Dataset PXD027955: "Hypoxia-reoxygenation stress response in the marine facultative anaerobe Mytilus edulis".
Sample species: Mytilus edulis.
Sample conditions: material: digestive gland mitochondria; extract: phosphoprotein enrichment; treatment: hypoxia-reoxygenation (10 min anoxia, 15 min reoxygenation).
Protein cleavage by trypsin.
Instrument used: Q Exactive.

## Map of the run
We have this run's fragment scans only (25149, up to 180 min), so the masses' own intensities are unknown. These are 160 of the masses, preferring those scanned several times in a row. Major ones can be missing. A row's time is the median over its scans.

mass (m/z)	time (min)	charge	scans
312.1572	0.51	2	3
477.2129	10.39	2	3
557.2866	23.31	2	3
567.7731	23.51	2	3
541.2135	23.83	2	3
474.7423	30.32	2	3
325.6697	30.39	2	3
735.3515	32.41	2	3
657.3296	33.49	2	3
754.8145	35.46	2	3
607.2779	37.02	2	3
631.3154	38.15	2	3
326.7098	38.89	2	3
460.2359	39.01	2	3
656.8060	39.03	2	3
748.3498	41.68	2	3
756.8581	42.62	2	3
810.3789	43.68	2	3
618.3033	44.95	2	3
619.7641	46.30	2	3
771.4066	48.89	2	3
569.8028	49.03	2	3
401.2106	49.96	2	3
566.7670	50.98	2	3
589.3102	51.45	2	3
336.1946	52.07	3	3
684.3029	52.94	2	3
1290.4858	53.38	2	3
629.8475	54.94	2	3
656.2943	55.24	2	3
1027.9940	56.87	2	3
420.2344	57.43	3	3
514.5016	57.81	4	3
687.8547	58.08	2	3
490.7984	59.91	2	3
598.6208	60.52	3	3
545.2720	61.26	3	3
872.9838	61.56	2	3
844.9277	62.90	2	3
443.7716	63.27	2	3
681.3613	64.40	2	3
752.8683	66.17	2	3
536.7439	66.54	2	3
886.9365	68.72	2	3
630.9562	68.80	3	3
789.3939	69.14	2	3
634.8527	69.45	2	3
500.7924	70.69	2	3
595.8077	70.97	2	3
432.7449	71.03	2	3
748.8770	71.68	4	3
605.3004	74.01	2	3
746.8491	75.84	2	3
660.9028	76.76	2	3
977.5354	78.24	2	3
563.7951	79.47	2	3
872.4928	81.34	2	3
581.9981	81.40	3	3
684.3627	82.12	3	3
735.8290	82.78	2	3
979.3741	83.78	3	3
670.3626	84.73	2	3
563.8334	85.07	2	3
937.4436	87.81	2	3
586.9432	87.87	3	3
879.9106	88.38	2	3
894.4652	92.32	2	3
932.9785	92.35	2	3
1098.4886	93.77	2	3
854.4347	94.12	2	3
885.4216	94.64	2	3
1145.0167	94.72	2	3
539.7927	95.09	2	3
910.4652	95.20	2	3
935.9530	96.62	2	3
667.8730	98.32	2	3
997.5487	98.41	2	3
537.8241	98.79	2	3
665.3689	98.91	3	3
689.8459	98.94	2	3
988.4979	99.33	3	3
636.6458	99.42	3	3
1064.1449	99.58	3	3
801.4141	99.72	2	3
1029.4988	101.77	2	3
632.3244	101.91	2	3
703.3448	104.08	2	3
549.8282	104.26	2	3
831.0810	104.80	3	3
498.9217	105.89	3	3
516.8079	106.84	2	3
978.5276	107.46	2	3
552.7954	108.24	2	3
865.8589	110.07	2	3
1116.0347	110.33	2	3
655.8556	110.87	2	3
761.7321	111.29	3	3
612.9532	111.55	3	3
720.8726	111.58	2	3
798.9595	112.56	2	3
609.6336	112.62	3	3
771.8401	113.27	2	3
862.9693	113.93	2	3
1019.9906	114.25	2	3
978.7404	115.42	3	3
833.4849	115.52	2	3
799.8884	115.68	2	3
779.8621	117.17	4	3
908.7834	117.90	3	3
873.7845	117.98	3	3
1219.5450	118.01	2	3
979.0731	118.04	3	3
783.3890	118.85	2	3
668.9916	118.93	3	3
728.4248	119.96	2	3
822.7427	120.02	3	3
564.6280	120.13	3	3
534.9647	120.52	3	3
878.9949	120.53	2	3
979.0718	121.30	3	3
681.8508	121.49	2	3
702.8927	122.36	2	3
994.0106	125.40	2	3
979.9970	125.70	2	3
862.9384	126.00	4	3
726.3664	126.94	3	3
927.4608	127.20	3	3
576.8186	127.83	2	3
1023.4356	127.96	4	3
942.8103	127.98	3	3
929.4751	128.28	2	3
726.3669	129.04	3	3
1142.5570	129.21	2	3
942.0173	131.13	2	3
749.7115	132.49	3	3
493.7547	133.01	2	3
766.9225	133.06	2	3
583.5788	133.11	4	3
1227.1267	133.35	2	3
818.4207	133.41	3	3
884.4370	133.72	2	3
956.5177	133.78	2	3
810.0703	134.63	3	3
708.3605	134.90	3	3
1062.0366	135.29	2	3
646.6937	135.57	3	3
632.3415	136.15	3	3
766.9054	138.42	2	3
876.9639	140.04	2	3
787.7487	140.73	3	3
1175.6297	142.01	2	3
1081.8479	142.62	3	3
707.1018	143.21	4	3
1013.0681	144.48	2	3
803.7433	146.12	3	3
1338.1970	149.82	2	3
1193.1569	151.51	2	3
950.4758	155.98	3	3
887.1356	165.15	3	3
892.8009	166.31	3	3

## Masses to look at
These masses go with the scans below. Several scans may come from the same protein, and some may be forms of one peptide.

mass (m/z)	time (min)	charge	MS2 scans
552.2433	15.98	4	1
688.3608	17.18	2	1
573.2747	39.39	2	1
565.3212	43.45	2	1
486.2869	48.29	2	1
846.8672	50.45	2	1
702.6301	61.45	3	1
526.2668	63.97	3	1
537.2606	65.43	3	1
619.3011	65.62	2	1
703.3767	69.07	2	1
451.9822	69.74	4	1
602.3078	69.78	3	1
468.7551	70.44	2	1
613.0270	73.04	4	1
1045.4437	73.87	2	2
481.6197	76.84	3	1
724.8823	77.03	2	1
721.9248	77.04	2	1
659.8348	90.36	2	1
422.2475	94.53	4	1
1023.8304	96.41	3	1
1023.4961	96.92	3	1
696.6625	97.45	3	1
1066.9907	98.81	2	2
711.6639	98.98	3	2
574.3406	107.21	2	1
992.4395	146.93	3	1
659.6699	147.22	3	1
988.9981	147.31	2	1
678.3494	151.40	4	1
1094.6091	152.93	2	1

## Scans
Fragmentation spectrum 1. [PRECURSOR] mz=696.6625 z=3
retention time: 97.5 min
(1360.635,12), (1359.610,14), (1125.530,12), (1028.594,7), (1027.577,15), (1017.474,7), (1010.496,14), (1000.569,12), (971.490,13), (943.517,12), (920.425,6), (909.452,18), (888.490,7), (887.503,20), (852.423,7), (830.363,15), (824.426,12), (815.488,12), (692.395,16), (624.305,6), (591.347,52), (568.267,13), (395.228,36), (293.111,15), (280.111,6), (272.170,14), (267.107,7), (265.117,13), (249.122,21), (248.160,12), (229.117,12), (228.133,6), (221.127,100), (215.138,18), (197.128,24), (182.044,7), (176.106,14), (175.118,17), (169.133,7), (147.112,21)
First choice: TFTLEHSFDTGC[Carbamidomethyl]TPVFTK (99%)
Source protein: EMC10 (MEDL_45304, A0A8S3TSL2)
Peak annotations: y1 147.11 | int. PV-CO 169.13 | int. PV 197.13 | int. TL 215.14 | a2 221.13 | y2 248.16 | b2 249.12 | int. EH 267.11 | y3 395.23 | y5 591.35 | y6 692.40 | y7 852.42 | y8 909.45 | y16++ 920.43 | y9 1010.50 | y10 1125.53 | y12 1359.61

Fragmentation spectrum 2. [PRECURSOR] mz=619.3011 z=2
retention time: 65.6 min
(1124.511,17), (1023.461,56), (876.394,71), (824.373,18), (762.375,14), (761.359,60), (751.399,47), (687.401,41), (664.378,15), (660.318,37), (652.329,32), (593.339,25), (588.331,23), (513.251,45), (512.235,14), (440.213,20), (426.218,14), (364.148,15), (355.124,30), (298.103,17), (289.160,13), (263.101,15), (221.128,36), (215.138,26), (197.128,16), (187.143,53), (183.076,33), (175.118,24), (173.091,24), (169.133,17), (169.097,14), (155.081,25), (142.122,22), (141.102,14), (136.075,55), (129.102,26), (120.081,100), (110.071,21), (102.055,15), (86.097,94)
First choice: LTFDTFSHNR (99%)
Source protein: Aldehyde dehydrogenase (MEDL_233, A0A8S3PSQ1)
Peak annotations: imm(L/I) 86.10 | imm(H) 110.07 | imm(F) 120.08 | y1 175.12 | a2 187.14 | b2-H2O 197.13 | b2 215.14 | int. FD 263.10 | y2 289.16 | int. TFD 364.15 | y3 426.22 | y8++ 512.24 | y4 513.25 | y5 660.32 | y7 876.39 | y8 1023.46 | y9 1124.51

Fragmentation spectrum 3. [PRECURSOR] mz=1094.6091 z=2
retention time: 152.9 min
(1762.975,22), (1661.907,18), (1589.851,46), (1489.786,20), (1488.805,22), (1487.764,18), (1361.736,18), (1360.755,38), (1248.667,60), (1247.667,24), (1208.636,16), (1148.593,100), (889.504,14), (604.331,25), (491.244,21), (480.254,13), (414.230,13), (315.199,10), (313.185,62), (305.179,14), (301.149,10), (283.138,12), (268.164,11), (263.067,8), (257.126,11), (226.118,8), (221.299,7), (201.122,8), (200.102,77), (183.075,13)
First choice: no peptide assigned

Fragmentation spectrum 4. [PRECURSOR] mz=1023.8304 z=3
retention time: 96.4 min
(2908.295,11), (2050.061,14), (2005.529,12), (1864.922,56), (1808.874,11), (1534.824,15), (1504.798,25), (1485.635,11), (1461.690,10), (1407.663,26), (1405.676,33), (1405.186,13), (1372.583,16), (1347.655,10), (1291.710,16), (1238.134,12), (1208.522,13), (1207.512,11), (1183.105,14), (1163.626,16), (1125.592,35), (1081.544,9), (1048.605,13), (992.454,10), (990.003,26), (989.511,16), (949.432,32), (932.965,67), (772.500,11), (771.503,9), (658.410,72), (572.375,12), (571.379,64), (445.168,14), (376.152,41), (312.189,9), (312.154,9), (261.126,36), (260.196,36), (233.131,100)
First choice: M[Oxidation]IDSNQDSIAIGGDTNEKDNYISPTILK via the M+1 peak (40%) or M[Oxidation]IDSN[Deamidated]QDSIAIGGDTNEKDNYISPTILK (10%)
Source protein: Aldehyde dehydrogenase (MEDL_233, A0A8S3PSQ1), if the peptide is right
Peak annotations, assuming the first: a2 233.13 | y2 260.20 | b2 261.13 | b3-CH4SO 312.15 | int. PTI 312.19 | b3 376.15 | b4-H2O 445.17 | y5 571.38 | y6 658.41 | y7 771.50 | y7 iso1 772.50 | y17++ 932.97 | y18++ 989.51 | y9 1048.61 | y10 1163.63 | y11 1291.71 | b27++ 1461.69 | y17 1864.92

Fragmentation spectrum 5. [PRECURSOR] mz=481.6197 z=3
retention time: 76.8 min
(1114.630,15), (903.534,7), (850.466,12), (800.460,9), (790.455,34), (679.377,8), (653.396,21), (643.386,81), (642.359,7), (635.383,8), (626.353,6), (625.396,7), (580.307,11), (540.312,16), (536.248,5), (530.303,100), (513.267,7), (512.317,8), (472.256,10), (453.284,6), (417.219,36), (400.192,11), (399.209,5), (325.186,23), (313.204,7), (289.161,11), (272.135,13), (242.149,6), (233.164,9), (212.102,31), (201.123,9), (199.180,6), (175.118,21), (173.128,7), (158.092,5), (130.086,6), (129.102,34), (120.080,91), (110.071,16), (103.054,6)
First choice: LSKPNIFILQNR (99%)
Source protein: MFN2 (MEDL_27245, A0A8S3RX23)
Peak annotations: imm(F) 120.08 | y1-NH3 158.09 | a2 173.13 | y1 175.12 | b2 201.12 | int. PN 212.10 | int. LQ 242.15 | y2-NH3 272.14 | y2 289.16 | int. PNI 325.19 | y3-H2O 399.21 | y3-NH3 400.19 | y3 417.22 | int. PNIF 472.26 | a5 512.32 | y4 530.30 | b5 540.31 | a6 625.40 | b6-H2O 635.38 | y5 643.39 | b6 653.40 | y6 790.46 | b7 800.46 | y7 903.53 | y9 1114.63

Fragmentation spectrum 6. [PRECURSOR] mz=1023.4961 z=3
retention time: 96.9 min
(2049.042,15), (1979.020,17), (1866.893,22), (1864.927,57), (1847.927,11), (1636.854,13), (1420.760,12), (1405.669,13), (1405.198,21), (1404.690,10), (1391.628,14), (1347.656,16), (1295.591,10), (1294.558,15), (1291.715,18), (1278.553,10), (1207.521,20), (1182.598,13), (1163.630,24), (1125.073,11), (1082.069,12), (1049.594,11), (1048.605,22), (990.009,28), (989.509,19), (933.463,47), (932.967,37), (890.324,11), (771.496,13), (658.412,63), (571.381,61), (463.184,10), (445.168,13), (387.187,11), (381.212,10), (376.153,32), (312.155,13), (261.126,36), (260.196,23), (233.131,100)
First choice: M[Oxidation]IDSNQDSIAIGGDTNEKDNYISPTILK (99%)
Source protein: Aldehyde dehydrogenase (MEDL_233, A0A8S3PSQ1)
Peak annotations: a2 233.13 | y2 260.20 | b2 261.13 | b3-CH4SO 312.16 | b3 376.15 | int. DSIA 387.19 | int. DSNQ 445.17 | b4 463.18 | y5 571.38 | y6 658.41 | y7 771.50 | b8-NH3 890.32 | y17++ 932.97 | y17++ iso1 933.46 | y18++ 989.51 | y18++ iso1 990.01 | y9 1048.61 | y21++ 1125.07 | y10 1163.63 | y22++ 1182.60 | y11 1291.72 | y26++ 1404.69 | y26++ iso1 1405.20 | y12 1420.76 | y17 1864.93 | y19 2049.04

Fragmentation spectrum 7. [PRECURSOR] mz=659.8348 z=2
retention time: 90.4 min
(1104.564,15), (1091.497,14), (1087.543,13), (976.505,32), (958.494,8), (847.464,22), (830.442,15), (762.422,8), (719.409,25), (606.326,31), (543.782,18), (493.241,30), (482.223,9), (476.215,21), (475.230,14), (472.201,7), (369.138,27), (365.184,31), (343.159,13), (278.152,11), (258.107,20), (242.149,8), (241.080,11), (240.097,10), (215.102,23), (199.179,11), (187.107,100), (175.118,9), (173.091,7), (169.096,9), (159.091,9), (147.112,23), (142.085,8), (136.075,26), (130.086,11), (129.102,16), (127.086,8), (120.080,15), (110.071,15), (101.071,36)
First choice: DVQEQLIQSMK (99%)
Source protein: Aldehyde dehydrogenase (MEDL_233, A0A8S3PSQ1)
Peak annotations: imm(Q) 101.07 | y1-H2O 129.10 | y1-NH3 130.09 | y1 147.11 | a2 187.11 | b2 215.10 | int. QE-H2O 240.10 | int. QL 242.15 | int. QE 258.11 | y2 278.15 | b3 343.16 | y3 365.18 | b4 472.20 | y4-H2O 475.23 | y4-NH3 476.22 | y4 493.24 | y9-H2O++ 543.78 | y5 606.33 | y6 719.41 | y7-NH3 830.44 | y7 847.46 | y8-H2O 958.49 | y8 976.51 | y9-NH3 1087.54 | y9 1104.56

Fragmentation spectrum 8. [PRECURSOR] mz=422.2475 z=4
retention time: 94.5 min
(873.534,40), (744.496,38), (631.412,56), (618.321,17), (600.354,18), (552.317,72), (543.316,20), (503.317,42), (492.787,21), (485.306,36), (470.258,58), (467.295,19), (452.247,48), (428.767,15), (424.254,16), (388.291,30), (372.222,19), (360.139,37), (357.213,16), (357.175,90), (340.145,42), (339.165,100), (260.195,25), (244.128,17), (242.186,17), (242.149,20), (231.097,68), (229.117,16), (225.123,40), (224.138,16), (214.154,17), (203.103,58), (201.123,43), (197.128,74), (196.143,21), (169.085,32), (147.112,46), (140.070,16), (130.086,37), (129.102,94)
First choice: QLDLLTEEIKDKIK (99%)
Source protein: MFN2 (MEDL_27245, A0A8S3RX23)
Peak annotations: y1-H2O 129.10 | y1-NH3 130.09 | y1 147.11 | int. LD-CO 201.12 | int. TE-CO 203.10 | a2 214.15 | b2-H2O 224.14 | b2-NH3 225.12 | int. LD 229.12 | int. TE 231.10 | b2 242.15 | y2-H2O 242.19 | int. KD 244.13 | y2 260.20 | b3-H2O 339.17 | b3-NH3 340.15 | b3 357.18 | int. IKD 357.21 | int. TEE 360.14 | int. KDK 372.22 | y3 388.29 | b4-H2O 452.25 | b4 470.26 | y4-H2O 485.31 | y8-H2O++ 492.79 | y4 503.32 | y9-H2O++ 543.32 | y9++ 552.32 | y5 631.41 | y6 744.50 | y7 873.53

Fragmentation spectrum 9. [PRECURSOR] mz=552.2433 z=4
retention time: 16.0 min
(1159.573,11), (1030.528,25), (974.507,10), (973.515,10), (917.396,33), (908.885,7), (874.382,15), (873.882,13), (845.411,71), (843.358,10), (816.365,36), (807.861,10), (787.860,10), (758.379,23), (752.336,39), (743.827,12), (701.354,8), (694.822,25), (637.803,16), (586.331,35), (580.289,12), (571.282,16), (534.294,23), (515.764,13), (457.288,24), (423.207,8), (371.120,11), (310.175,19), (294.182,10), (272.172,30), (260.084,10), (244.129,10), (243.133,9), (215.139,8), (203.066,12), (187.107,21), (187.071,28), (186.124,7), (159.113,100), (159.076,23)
First choice: SVGESDGADNDEGKSGDEGKPR (99%)
Source protein: Methenyltetrahydrofolate synthase domain-containing protein (MEDL_30568, A0A8S3SCC6)
Peak annotations: int. GE-CO 159.08 | a2 159.11 | int. GK 186.12 | int. GE 187.07 | b2 187.11 | int. SD 203.07 | b3 244.13 | y2 272.17 | y8++ 423.21 | y4 457.29 | y10++ 515.76 | y11-H2O++ 571.28 | y11++ 580.29 | y5 586.33 | y12++ 637.80 | y13++ 694.82 | y6 701.35 | y14-NH3++ 743.83 | y14++ 752.34 | y7 758.38 | y15++ 787.86 | y16-NH3++ 807.86 | y16++ 816.37 | y8 845.41 | y17++ 873.88 | y17++ iso1 874.38 | y18-NH3++ 908.89 | y18++ 917.40 | y9 973.52 | y10 1030.53 | y11 1159.57

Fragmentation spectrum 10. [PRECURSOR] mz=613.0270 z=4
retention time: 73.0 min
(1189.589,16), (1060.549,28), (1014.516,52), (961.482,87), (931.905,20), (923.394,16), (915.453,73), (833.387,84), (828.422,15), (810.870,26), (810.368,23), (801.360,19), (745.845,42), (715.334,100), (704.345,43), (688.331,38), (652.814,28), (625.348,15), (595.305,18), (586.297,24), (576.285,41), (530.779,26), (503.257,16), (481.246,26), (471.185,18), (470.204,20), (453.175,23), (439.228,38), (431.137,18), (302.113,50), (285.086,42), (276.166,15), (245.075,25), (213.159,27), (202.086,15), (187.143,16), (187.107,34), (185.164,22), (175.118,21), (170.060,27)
First choice: WDVSVNEEDADEVKEQHYTR (99%)
Source protein: MFN2 (MEDL_27245, A0A8S3RX23)
Peak annotations: y1 175.12 | int. VS 187.11 | int. ED 245.08 | y2 276.17 | b2 302.11 | int. EDAD 431.14 | y3 439.23 | b4-H2O 470.20 | y7++ 481.25 | y8++ 530.78 | y4 576.29 | y9-H2O++ 586.30 | y9++ 595.31 | y10++ 652.81 | y11++ 688.33 | y5 704.35 | y12++ 745.85 | y13-H2O++ 801.36 | y13++ 810.37 | y13++ iso1 810.87 | y6 833.39 | y15-NH3++ 923.39 | y15++ 931.91 | y7 961.48 | y8 1060.55 | y9 1189.59

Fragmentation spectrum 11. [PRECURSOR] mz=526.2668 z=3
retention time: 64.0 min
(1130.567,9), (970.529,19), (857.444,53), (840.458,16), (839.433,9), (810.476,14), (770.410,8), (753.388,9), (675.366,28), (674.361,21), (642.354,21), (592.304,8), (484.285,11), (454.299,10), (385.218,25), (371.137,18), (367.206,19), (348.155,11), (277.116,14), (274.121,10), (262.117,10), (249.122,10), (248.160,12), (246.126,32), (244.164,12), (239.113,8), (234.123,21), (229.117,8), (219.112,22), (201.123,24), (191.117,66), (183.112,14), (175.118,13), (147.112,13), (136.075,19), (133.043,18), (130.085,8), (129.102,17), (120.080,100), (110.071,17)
First choice: AFEVC[Carbamidomethyl]ISQSAVHTK (99%)
Source protein: MFN2 (MEDL_27245, A0A8S3RX23)
Peak annotations: imm(H) 110.07 | imm(F) 120.08 | y1-H2O 129.10 | y1-NH3 130.09 | imm(C(cam)) 133.04 | y1 147.11 | int. IS-H2O 183.11 | a2 191.12 | int. IS 201.12 | b2 219.11 | int. EV 229.12 | int. HT 239.11 | int. C[Carbamidomethyl]I-CO 246.13 | y2 248.16 | int. FE-CO 249.12 | int. C[Carbamidomethyl]I 274.12 | int. FE 277.12 | b3 348.16 | y3-H2O 367.21 | y3 385.22 | y4 484.29 | y6 642.35 | y7 770.41 | y8-H2O 839.43 | y8 857.44 | y9 970.53 | y10 1130.57

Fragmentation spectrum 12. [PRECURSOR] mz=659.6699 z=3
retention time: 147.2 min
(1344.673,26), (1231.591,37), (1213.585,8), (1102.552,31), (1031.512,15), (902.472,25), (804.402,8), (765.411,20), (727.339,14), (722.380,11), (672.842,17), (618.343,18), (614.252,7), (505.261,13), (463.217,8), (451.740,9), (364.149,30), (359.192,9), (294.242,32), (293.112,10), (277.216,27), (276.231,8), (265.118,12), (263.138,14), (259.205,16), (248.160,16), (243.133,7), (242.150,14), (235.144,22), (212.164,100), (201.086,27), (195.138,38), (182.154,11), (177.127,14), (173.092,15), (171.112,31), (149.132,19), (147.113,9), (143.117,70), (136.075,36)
First choice: GIAEYVLEAEHFLQETK (99%)
Source protein: MFN2 (MEDL_27245, A0A8S3RX23)
Peak annotations: imm(Y) 136.08 | a2 143.12 | y1 147.11 | b2 171.11 | int. AE-CO 173.09 | int. AE 201.09 | int. YV-CO 235.14 | b3 242.15 | int. LE 243.13 | y2 248.16 | int. YV 263.14 | int. EY-CO 265.12 | int. EY 293.11 | y3-H2O 359.19 | int. AEY 364.15 | y7++ 451.74 | int. AEYV 463.22 | y4 505.26 | y5 618.34 | y11++ 672.84 | y12++ 722.38 | y6 765.41 | y7 902.47 | y8 1031.51 | y9 1102.55 | y10-H2O 1213.59 | y10 1231.59 | y11 1344.67

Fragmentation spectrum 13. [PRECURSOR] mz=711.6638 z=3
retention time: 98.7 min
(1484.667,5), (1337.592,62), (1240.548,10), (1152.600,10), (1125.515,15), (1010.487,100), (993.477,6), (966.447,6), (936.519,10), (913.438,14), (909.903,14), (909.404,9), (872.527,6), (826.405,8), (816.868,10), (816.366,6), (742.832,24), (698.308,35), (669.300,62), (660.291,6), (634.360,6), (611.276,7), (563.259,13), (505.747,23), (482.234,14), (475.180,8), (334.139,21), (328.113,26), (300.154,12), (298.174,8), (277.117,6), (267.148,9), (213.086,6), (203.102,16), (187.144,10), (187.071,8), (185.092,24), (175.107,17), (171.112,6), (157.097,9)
First choice: TTLGEFFPDDPSKSESYGR (99%)
Source protein: Aldehyde dehydrogenase (MEDL_233, A0A8S3PSQ1)
Peak annotations: int. LG 171.11 | a2 175.11 | b2-H2O 185.09 | int. GE 187.07 | b2 203.10 | int. PD 213.09 | int. EF 277.12 | b3-H2O 298.17 | int. LGE 300.15 | int. PDD 328.11 | int. GEF 334.14 | int. FPDD 475.18 | y4 482.23 | y9++ 505.75 | y10++ 563.26 | y5 611.28 | y12-H2O++ 660.29 | y12++ 669.30 | y6 698.31 | y13++ 742.83 | y14++ 816.37 | y14++ iso1 816.87 | y7 826.41 | y16++ 909.40 | y16++ iso1 909.90 | y8 913.44 | y9 1010.49 | y10 1125.52 | y11 1240.55 | y12 1337.59 | y13 1484.67

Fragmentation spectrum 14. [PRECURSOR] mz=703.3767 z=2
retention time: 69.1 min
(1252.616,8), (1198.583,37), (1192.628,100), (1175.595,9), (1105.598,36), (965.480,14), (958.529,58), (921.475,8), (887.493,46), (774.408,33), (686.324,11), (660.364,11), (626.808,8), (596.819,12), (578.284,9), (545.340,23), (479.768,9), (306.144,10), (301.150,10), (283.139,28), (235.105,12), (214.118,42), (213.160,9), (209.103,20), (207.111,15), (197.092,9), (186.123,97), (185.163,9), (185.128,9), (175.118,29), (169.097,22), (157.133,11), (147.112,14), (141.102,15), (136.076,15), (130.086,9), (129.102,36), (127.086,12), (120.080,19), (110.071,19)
First choice: NVSFALNDEIKR (99%)
Source protein: MFN2 (MEDL_27245, A0A8S3RX23)
Peak annotations: imm(F) 120.08 | int. AL-CO 157.13 | y1 175.12 | int. AL 185.13 | a2 186.12 | b2-NH3 197.09 | int. SF-CO 207.11 | b2 214.12 | int. SF 235.11 | b3-H2O 283.14 | b3 301.15 | int. SFA 306.14 | y8++ 479.77 | y4 545.34 | y10++ 596.82 | y5 660.36 | y6 774.41 | y7 887.49 | y8 958.53 | y9 1105.60 | y10-NH3 1175.60 | y10 1192.63

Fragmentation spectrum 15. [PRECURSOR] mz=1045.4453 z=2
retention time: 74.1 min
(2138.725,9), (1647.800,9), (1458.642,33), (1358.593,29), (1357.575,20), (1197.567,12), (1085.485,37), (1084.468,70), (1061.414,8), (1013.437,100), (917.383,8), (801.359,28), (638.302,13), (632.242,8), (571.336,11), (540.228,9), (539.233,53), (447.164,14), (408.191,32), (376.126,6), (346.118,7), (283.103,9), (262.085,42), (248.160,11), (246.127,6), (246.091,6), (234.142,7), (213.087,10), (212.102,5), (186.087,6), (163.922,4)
First choice: TC[Carbamidomethyl]NAGQTC[Carbamidomethyl]IAPDYVMC[Carbamidomethyl]TK (99%)
Source protein: Aldehyde dehydrogenase (MEDL_233, A0A8S3PSQ1)
Peak annotations: int. NA 186.09 | int. PD 213.09 | y2 248.16 | b2 262.09 | int. C[Carbamidomethyl]NA 346.12 | b3 376.13 | y3 408.19 | b4 447.16 | y4 539.23 | b6 632.24 | y5 638.30 | y6 801.36 | y8 1013.44 | y9 1084.47 | y10 1197.57 | y11 1357.58 | y12 1458.64

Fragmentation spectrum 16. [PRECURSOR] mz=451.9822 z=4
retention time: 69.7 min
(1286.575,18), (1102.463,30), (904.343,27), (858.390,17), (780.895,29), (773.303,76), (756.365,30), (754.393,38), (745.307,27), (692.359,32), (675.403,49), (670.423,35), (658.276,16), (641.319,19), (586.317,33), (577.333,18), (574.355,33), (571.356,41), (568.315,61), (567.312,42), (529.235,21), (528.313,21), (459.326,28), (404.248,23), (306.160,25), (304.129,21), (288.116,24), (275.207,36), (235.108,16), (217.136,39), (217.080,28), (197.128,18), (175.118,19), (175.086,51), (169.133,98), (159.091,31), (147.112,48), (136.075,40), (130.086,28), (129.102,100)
First choice: LMDENREEITDALKK (90%)
Source protein: Aldehyde dehydrogenase (MEDL_233, A0A8S3PSQ1)
Peak annotations: y1-H2O 129.10 | y1-NH3 130.09 | y1 147.11 | a2 217.14 | y2 275.21 | int. TDA 288.12 | y4 459.33 | int. ENRE 529.24 | y5 574.36 | y6 675.40 | y13++ 780.90

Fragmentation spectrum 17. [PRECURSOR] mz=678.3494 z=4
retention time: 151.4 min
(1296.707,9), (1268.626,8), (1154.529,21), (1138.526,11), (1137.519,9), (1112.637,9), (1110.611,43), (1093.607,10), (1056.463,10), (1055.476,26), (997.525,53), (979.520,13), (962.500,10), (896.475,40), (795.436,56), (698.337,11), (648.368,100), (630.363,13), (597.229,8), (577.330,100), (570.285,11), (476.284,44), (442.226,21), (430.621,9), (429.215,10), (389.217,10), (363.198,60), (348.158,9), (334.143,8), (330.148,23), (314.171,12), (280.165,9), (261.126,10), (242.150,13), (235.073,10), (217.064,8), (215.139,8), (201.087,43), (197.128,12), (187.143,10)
First choice: AELQQQDNQVLM[Oxidation]SVITTFATITSR (99%)
Source protein: MFN2 (MEDL_27245, A0A8S3RX23)
Peak annotations: int. IT-CO 187.14 | int. IT-H2O 197.13 | b2 201.09 | int. IT 215.14 | int. M[Oxidation]S-H2O 217.06 | int. M[Oxidation]S 235.07 | int. LQ 242.15 | int. LM[Oxidation] 261.13 | y5-H2O++ 280.17 | b3 314.17 | int. LM[Oxidation]S-H2O 330.15 | int. M[Oxidation]SV 334.14 | int. LM[Oxidation]S 348.16 | y3 363.20 | y7-H2O++ 389.22 | b4 442.23 | y4 476.28 | b5 570.29 | y5 577.33 | y6-H2O 630.36 | y6 648.37 | b6 698.34 | y7 795.44 | y8 896.48 | y9-H2O 979.52 | y9 997.53 | b9 1055.48 | y10-NH3 1093.61 | y10 1110.61 | b10-NH3 1137.52 | b10-NH3 iso1 1138.53 | b10 1154.53 | y12 1296.71

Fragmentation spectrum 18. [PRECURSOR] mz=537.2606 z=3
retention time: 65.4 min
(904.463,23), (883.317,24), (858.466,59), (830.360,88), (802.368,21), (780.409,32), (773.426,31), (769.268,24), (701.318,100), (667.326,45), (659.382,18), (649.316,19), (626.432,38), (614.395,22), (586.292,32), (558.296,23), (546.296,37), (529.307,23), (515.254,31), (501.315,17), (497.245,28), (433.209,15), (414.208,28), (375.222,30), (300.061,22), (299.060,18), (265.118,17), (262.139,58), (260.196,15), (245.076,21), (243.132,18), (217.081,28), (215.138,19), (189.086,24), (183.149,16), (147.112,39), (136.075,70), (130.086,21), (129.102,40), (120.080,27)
First choice: RQETADELEYLDK (99%)
Source protein: MFN2 (MEDL_27245, A0A8S3RX23)
Peak annotations: y1-H2O 129.10 | y1-NH3 130.09 | imm(Y) 136.08 | y1 147.11 | int. EL-CO 215.14 | int. DE-CO 217.08 | int. EL 243.13 | int. DE 245.08 | y2 262.14 | y3 375.22 | b3 414.21 | b4-H2O 497.25 | b4 515.25 | a5 558.30 | b5 586.29 | y5-H2O 649.32 | y5 667.33 | b6 701.32 | y6 780.41 | a7 802.37 | b7 830.36
Likely co-fragmented peptide: VAMNILNSGR [z=2] - y5 546.30 | y6 659.38 | y7 773.43 | y8 904.46

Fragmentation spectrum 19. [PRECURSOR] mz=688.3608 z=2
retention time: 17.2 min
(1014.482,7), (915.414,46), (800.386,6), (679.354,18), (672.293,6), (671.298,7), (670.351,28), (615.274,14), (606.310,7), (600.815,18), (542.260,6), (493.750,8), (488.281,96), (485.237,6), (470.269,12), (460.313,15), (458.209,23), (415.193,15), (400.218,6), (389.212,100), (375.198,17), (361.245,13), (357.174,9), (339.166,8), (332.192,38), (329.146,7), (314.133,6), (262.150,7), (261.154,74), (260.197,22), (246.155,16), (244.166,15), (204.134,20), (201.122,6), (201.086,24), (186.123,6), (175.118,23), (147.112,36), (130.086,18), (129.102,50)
First choice: REEAEGKDVTLK via the M+1 peak (90%)
Source protein: Methenyltetrahydrofolate synthase domain-containing protein (MEDL_30568, A0A8S3SCC6)
Peak annotations: y1-H2O 129.10 | y1-NH3 130.09 | y1 147.11 | y2 260.20 | y3 361.25 | int. GKDV 400.22 | b3 415.19 | b8++ 458.21 | y4 460.31 | b5 615.27 | b6 672.29 | precursor-NH3++ 679.35 | b7 800.39 | b8 915.41 | b9 1014.48

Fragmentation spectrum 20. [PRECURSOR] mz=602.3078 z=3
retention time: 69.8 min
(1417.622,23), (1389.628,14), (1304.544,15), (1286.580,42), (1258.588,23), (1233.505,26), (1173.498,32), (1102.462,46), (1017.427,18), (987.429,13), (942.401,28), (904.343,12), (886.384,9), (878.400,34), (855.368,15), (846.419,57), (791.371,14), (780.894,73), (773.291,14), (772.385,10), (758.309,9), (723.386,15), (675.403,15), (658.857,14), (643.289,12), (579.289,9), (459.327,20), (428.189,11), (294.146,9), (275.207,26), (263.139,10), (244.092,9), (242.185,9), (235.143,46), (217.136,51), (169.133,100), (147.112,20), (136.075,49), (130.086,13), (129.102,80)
Same neutral mass as scan 16, at another charge and at about the same time. Recurring here: scan 16's y1, y2, y4, y6 and y13++.
First choice: LMDENREEITDALKK (99%)
Source protein: Aldehyde dehydrogenase (MEDL_233, A0A8S3PSQ1)
Peak annotations: y1-H2O 129.10 | y1-NH3 130.09 | y1 147.11 | a2 217.14 | y2 275.21 | y4 459.33 | y11++ 658.86 | y6 675.40 | y12++ 723.39 | y13-NH3++ 772.39 | y13++ 780.89 | y14++ 846.42 | b8 1017.43 | a12 1389.63 | b12 1417.62

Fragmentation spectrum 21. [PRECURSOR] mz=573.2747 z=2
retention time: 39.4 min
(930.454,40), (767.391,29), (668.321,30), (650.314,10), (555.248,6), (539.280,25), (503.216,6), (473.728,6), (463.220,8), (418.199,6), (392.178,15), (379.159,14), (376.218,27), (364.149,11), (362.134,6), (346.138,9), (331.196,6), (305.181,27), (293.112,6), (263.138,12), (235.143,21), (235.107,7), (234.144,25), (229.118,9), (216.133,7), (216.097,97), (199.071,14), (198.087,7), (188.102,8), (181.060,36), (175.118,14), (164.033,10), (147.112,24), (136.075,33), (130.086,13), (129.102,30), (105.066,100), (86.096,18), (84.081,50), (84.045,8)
First choice: SQYVEYAASK (99%)
Source protein: MFN2 (MEDL_27245, A0A8S3RX23)
Peak annotations: imm(E-H2O) 84.05 | imm(K-NH3) 84.08 | y1-H2O 129.10 | y1-NH3 130.09 | imm(Y) 136.08 | y1 147.11 | a2 188.10 | b2-H2O 198.09 | b2-NH3 199.07 | b2 216.10 | y2-H2O 216.13 | int. VE 229.12 | y2 234.14 | int. YA 235.11 | int. YV-CO 235.14 | int. YV 263.14 | int. EY 293.11 | y3 305.18 | int. EYA-H2O 346.14 | b3-NH3 362.13 | int. EYA 364.15 | y4 376.22 | b3 379.16 | int. YVE 392.18 | int. VEYA 463.22 | y5 539.28 | y6-H2O 650.31 | y6 668.32 | y7 767.39 | y8 930.45

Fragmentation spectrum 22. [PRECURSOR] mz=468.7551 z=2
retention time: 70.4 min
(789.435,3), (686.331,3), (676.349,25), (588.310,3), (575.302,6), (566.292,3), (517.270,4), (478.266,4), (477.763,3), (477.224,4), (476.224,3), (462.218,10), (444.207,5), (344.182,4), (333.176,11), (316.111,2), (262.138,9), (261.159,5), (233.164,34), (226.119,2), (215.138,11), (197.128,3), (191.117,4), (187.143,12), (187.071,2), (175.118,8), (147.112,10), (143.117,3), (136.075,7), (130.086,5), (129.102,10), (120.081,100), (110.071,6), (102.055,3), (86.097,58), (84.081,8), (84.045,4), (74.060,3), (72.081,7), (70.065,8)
First choice: FLTLEADK (99%)
Source protein: Methenyltetrahydrofolate synthase domain-containing protein (MEDL_30568, A0A8S3SCC6)
Peak annotations: imm(T) 74.06 | imm(E-H2O) 84.05 | imm(K-NH3) 84.08 | imm(L/I) 86.10 | imm(E) 102.06 | imm(F) 120.08 | y1-H2O 129.10 | y1-NH3 130.09 | y1 147.11 | int. AD 187.07 | int. LT-CO 187.14 | int. LT-H2O 197.13 | int. LT 215.14 | a2 233.16 | b2 261.16 | y2 262.14 | int. EAD 316.11 | y3 333.18 | int. TLE 344.18 | y4-H2O 444.21 | y4 462.22 | y5 575.30 | y6 676.35 | y7 789.44

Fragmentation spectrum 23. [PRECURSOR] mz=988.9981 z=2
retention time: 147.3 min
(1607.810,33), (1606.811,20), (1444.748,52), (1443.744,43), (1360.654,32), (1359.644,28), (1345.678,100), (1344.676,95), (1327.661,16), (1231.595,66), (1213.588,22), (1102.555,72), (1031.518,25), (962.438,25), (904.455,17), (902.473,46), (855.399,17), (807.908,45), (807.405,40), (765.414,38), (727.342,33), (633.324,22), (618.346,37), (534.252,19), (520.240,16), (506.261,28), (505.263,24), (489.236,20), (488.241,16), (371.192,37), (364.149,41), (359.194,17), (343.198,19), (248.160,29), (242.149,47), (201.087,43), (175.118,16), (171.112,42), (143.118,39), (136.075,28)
The same neutral mass as scan 12, in a different charge state and at about the same time. Recurring here: that scan's y4, y5, y6, y7, y8, y9, y10 and y11.
First choice: GIAEYVLEAEHFLQETK (99%)
Source protein: MFN2 (MEDL_27245, A0A8S3RX23)
Peak annotations: imm(Y) 136.08 | a2 143.12 | b2 171.11 | int. AE 201.09 | b3 242.15 | y2 248.16 | a4 343.20 | y3-H2O 359.19 | int. AEY 364.15 | b4 371.19 | y4 505.26 | a5 506.26 | b5 534.25 | y5 618.35 | b6 633.32 | y6 765.41 | y7 902.47 | y8 1031.52 | y9 1102.56 | y10-H2O 1213.59 | y10 1231.60 | y11-NH3 1327.66 | y11 1344.68 | y11 iso1 1345.68 | b12 1359.64 | b12 iso1 1360.65 | y12 1443.74 | y12 iso1 1444.75 | y13 1606.81 | y13 iso1 1607.81

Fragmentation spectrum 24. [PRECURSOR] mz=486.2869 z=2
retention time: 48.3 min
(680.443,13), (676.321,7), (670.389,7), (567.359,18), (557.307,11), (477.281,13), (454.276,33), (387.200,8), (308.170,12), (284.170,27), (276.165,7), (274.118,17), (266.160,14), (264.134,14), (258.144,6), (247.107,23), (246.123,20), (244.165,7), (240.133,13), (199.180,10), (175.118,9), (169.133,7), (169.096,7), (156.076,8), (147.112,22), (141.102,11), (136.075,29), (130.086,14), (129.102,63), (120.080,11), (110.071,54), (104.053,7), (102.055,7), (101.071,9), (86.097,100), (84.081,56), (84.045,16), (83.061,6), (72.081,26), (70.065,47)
First choice: QYLIGLHK (99%)
Source protein: Calcium uniporter protein (MEDL_48764, A0A8S3TRA9)
Peak annotations: imm(Q-NH3) 84.05 | imm(K-NH3) 84.08 | imm(L/I) 86.10 | a1 101.07 | imm(H) 110.07 | y1-H2O 129.10 | y1-NH3 130.09 | imm(Y) 136.08 | y1 147.11 | a2 264.13 | y2-H2O 266.16 | b2-H2O 274.12 | y2 284.17 | int. GLH 308.17 | b3-H2O 387.20 | y4 454.28 | precursor-H2O++ 477.28 | b5-H2O 557.31 | y5 567.36 | b6-H2O 670.39 | y6 680.44

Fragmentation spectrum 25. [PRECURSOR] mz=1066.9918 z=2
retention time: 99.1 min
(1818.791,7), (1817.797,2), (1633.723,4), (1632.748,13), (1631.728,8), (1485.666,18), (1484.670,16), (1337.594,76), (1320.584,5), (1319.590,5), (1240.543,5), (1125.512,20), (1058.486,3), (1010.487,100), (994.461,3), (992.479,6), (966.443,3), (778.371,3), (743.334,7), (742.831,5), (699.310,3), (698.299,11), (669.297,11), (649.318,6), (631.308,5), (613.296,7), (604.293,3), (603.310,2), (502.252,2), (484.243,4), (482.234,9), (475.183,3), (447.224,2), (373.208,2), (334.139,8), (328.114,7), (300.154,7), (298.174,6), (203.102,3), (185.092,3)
The same neutral mass as scan 13, at another charge and at about the same time. Recurring here: that scan's y6, y9, y10, y11, y12, y12++, y13 and y13++.
First choice: TTLGEFFPDDPSKSESYGR (99%)
Source protein: Aldehyde dehydrogenase (MEDL_233, A0A8S3PSQ1)
Peak annotations: b2-H2O 185.09 | b2 203.10 | b3-H2O 298.17 | int. LGE 300.15 | int. PDD 328.11 | int. GEF 334.14 | b4 373.21 | int. LGEF 447.22 | int. FPDD 475.18 | y4 482.23 | b5-H2O 484.24 | b5 502.25 | b6-H2O 631.31 | b6 649.32 | y12++ 669.30 | y6 698.30 | y13++ 742.83 | y13++ iso1 743.33 | b7-H2O 778.37 | y9-H2O 992.48 | y9 1010.49 | precursor-NH3++ 1058.49 | y10 1125.51 | y11 1240.54 | y12-H2O 1319.59 | y12-NH3 1320.58 | y12 1337.59 | y13 1484.67 | y13 iso1 1485.67 | y14 1631.73 | b15-H2O 1633.72 | y16 1817.80

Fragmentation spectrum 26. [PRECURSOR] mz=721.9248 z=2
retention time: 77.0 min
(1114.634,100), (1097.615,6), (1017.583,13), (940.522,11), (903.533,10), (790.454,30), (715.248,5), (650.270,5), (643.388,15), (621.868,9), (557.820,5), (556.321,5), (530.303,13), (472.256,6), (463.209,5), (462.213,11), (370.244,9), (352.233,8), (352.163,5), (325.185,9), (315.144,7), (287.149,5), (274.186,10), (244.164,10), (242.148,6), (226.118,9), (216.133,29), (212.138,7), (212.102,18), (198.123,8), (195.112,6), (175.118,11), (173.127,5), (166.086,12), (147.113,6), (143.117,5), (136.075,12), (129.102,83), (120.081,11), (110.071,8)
Same neutral mass as scan 5, in a different charge state and at about the same time. Shared peaks include that scan's y1, y4, y5, y6, y7 and y9.
First choice: LSKPNIFILQNR (99%)
Source protein: MFN2 (MEDL_27245, A0A8S3RX23)
Peak annotations: imm(F) 120.08 | a2 173.13 | y1 175.12 | int. SK-H2O 198.12 | int. PN 212.10 | int. SK 216.13 | int. LQ 242.15 | int. PNI 325.19 | int. PNIF 472.26 | y4 530.30 | y9++ 557.82 | y10++ 621.87 | y5 643.39 | y6 790.45 | y7 903.53 | y8 1017.58 | y9-NH3 1097.62 | y9 1114.63

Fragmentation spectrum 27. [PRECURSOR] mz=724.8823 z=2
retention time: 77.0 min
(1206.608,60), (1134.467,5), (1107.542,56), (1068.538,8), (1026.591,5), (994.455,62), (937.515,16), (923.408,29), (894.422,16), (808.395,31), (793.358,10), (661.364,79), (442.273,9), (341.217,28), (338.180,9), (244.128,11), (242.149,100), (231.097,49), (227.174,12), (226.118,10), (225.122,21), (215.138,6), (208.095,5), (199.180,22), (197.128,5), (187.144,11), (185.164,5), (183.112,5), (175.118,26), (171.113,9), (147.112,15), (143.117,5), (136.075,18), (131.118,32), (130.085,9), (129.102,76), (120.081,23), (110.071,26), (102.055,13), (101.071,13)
First choice: LQVLADNNEIYR via the M+1 peak (99%)
Source protein: EMC10 (MEDL_45304, A0A8S3TSL2)
Peak annotations: imm(Q) 101.07 | imm(E) 102.06 | imm(Y) 136.08 | y1 175.12 | b2-NH3 225.12 | b2 242.15 | y2 338.18 | b3 341.22 | y6 808.40 | y8 994.46 | y9 1107.54 | y10 1206.61

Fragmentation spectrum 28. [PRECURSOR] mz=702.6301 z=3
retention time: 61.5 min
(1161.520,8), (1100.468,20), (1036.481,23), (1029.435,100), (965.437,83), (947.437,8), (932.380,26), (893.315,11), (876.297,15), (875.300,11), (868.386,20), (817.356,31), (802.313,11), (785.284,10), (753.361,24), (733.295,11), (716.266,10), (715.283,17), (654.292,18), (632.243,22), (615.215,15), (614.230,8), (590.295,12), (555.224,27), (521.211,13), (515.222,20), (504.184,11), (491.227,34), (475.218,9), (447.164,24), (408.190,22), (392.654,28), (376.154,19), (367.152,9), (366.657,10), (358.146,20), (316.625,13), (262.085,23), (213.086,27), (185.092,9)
Compared with scan 15, the neutral mass is about 15.99 Da heavier. Shared peaks include that scan's b2, b4, b6 and y3. Moved by the same mass: that scan's y4 to 555.22, y5 to 654.29, y6 to 817.36, y8 to 1029.44, y9 to 1100.47.
First choice: TC[Carbamidomethyl]NAGQTC[Carbamidomethyl]IAPDYVM[Oxidation]C[Carbamidomethyl]TK (99%)
Source protein: Aldehyde dehydrogenase (MEDL_233, A0A8S3PSQ1)
Peak annotations: int. PD-CO 185.09 | int. PD 213.09 | b2 262.09 | y3 408.19 | b4 447.16 | int. PDYV 475.22 | y4-CH4SO 491.23 | b5 504.18 | y8++ 515.22 | y4 555.22 | y5-CH4SO 590.30 | b6-H2O 614.23 | b6-NH3 615.22 | b6 632.24 | y5 654.29 | b7-H2O 715.28 | b7-NH3 716.27 | b7 733.30 | y6-CH4SO 753.36 | y6 817.36 | y7-CH4SO 868.39 | b8-NH3 876.30 | b8 893.32 | y7 932.38 | y8-CH4SO 965.44 | y8 1029.44 | y9 1100.47

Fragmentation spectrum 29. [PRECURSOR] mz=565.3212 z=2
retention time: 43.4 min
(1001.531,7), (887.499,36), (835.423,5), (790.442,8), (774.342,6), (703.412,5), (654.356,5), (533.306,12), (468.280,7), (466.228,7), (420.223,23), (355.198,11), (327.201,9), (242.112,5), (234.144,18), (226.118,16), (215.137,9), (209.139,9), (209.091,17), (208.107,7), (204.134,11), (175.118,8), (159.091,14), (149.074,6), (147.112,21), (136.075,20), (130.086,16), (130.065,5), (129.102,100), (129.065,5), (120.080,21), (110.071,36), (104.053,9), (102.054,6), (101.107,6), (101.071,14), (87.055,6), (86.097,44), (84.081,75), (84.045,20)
First choice: KNPSGIIWSK (99%)
Source protein: Methenyltetrahydrofolate synthase domain-containing protein (MEDL_30568, A0A8S3SCC6)
Peak annotations: imm(K-NH3) 84.08 | imm(L/I) 86.10 | imm(N) 87.06 | a1 101.11 | y1-H2O 129.10 | y1-NH3 130.09 | y1 147.11 | imm(W) 159.09 | b2-NH3 226.12 | y2 234.14 | int. PSG 242.11 | int. PSGI 355.20 | y3 420.22 | int. PSGII 468.28 | y4 533.31 | int. PSGIIW 654.36 | y6 703.41 | y7 790.44 | y8 887.50 | y9 1001.53

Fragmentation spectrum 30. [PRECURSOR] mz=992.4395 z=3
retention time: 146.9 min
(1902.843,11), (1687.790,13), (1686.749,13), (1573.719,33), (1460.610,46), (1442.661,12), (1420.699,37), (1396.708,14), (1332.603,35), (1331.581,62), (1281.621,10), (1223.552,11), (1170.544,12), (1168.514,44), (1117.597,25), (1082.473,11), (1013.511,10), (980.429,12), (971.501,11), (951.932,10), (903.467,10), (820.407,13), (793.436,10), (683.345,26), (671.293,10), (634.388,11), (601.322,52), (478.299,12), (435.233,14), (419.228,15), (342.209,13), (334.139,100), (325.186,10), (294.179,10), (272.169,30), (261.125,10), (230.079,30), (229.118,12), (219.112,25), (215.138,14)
First choice: FADIYM[Oxidation]SDITDLLEYSTC[Carbamidomethyl]HTFYPR via the M+1 peak (90%)
Source protein: 5'-nucleotidase domain-containing protein 3,5'-nucleotidase domain-containing protein 2 (MEDL_45069, A0A8S3TFP5)
Peak annotations: int. IT 215.14 | b2 219.11 | int. DI 229.12 | y2 272.17 | b3 334.14 | y3 435.23 | y5 683.35 | y6 820.41 | y15++ 951.93 | y7 980.43 | y9 1168.51 | y10 1331.58 | y11 1460.61 | y12 1573.72 | y15 1902.84

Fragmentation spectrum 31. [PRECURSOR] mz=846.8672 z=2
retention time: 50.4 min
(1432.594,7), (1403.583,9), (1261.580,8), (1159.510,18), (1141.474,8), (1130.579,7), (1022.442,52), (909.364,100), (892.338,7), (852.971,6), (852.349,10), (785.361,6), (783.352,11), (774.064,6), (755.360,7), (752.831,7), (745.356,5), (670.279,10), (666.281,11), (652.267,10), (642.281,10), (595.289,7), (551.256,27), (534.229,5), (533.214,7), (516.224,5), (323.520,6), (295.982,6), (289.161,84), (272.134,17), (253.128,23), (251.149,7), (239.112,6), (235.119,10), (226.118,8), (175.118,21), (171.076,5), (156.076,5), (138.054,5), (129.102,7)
First choice: unidentified

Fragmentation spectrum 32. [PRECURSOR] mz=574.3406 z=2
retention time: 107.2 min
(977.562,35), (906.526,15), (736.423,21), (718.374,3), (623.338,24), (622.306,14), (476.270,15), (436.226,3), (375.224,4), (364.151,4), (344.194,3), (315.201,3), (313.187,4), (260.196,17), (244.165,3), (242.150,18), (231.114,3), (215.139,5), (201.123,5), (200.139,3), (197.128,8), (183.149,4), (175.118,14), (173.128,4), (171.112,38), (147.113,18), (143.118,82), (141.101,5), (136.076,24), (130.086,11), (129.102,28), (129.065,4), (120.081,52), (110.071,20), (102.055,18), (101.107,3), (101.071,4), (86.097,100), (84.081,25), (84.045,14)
First choice: AVAGLLFTDLK (99%)
Source protein: NBAS (MEDL_23162, A0A8S3RI18)
Peak annotations: imm(K-NH3) 84.08 | imm(L/I) 86.10 | int. AG-CO 101.07 | imm(K) 101.11 | imm(F) 120.08 | int. AG 129.07 | y1-H2O 129.10 | y1-NH3 130.09 | a2 143.12 | y1 147.11 | b2 171.11 | b3 242.15 | y2 260.20 | int. FTD 364.15 | y3 375.22 | y4 476.27 | y5 623.34 | y6 736.42 | y8 906.53 | y9 977.56

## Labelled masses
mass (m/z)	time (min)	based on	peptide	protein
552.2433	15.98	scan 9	SVGESDGADNDEGKSGDEGKPR	Methenyltetrahydrofolate synthase domain-containing protein (A0A8S3SCC6)
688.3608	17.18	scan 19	REEAEGKDVTLK via the M+1 peak	Methenyltetrahydrofolate synthase domain-containing protein (A0A8S3SCC6)
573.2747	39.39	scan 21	SQYVEYAASK	MFN2 (A0A8S3RX23)
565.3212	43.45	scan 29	KNPSGIIWSK	Methenyltetrahydrofolate synthase domain-containing protein (A0A8S3SCC6)
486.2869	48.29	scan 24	QYLIGLHK	Calcium uniporter protein (A0A8S3TRA9)
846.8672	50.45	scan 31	not assigned	-
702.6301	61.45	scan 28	TC[Carbamidomethyl]NAGQTC[Carbamidomethyl]IAPDYVM[Oxidation]C[Carbamidomethyl]TK	Aldehyde dehydrogenase (A0A8S3PSQ1)
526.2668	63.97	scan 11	AFEVC[Carbamidomethyl]ISQSAVHTK	MFN2 (A0A8S3RX23)
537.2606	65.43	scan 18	RQETADELEYLDK	MFN2 (A0A8S3RX23)
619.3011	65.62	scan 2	LTFDTFSHNR	Aldehyde dehydrogenase (A0A8S3PSQ1)
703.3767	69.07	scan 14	NVSFALNDEIKR	MFN2 (A0A8S3RX23)
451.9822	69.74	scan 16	LMDENREEITDALKK	Aldehyde dehydrogenase (A0A8S3PSQ1)
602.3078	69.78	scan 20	LMDENREEITDALKK	Aldehyde dehydrogenase (A0A8S3PSQ1)
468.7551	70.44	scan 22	FLTLEADK	Methenyltetrahydrofolate synthase domain-containing protein (A0A8S3SCC6)
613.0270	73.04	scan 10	WDVSVNEEDADEVKEQHYTR	MFN2 (A0A8S3RX23)
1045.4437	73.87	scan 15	TC[Carbamidomethyl]NAGQTC[Carbamidomethyl]IAPDYVMC[Carbamidomethyl]TK	Aldehyde dehydrogenase (A0A8S3PSQ1)
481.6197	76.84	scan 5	LSKPNIFILQNR	MFN2 (A0A8S3RX23)
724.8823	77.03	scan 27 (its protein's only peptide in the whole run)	LQVLADNNEIYR via the M+1 peak	EMC10 (A0A8S3TSL2) (rests on one peptide)
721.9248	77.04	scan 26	LSKPNIFILQNR	MFN2 (A0A8S3RX23)
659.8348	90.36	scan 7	DVQEQLIQSMK	Aldehyde dehydrogenase (A0A8S3PSQ1)
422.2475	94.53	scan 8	QLDLLTEEIKDKIK	MFN2 (A0A8S3RX23)
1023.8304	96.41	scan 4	M[Oxidation]IDSNQDSIAIGGDTNEKDNYISPTILK via the M+1 peak (only a guess)	Aldehyde dehydrogenase (A0A8S3PSQ1), if the peptide is right
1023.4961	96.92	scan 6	M[Oxidation]IDSNQDSIAIGGDTNEKDNYISPTILK	Aldehyde dehydrogenase (A0A8S3PSQ1)
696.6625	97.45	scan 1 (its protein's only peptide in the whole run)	TFTLEHSFDTGC[Carbamidomethyl]TPVFTK	EMC10 (A0A8S3TSL2) (rests on one peptide)
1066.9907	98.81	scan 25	TTLGEFFPDDPSKSESYGR	Aldehyde dehydrogenase (A0A8S3PSQ1)
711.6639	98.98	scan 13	TTLGEFFPDDPSKSESYGR	Aldehyde dehydrogenase (A0A8S3PSQ1)
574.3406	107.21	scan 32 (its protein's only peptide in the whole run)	AVAGLLFTDLK	NBAS (A0A8S3RI18) (rests on one peptide)
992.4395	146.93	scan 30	FADIYM[Oxidation]SDITDLLEYSTC[Carbamidomethyl]HTFYPR via the M+1 peak	5'-nucleotidase domain-containing protein 3,5'-nucleotidase domain-containing protein 2 (A0A8S3TFP5)
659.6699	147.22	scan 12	GIAEYVLEAEHFLQETK	MFN2 (A0A8S3RX23)
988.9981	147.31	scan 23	GIAEYVLEAEHFLQETK	MFN2 (A0A8S3RX23)
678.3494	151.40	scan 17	AELQQQDNQVLM[Oxidation]SVITTFATITSR	MFN2 (A0A8S3RX23)
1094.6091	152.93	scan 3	not assigned	-

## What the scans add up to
- Scans 1 and 27: 2 peptides of EMC10 (MEDL_45304, A0A8S3TSL2). These scans cover residues 33-50 and 80-91 of its 200 residues.
- Scans 2, 6, 7, 13, 15, 16, 20, 25 and 28: 6 peptides of Aldehyde dehydrogenase (MEDL_233, A0A8S3PSQ1). These scans cover residues 36-50, 276-323, 329-356 and 451-460 of its 532 residues. Scan 4 may belong here too.
- Scans 5, 8, 10, 11, 12, 14, 17, 18, 21, 23 and 26: 9 peptides of MFN2 (MEDL_27245, A0A8S3RX23). These scans cover residues 55-71, 250-281, 345-358, 395-421, 430-441, 529-552 and 602-611 of its 756 residues.
- Scans 9, 19, 22 and 29: 4 peptides of Methenyltetrahydrofolate synthase domain-containing protein (MEDL_30568, A0A8S3SCC6). These scans cover residues 84-91, 227-236, 254-265 and 379-400 of its 542 residues.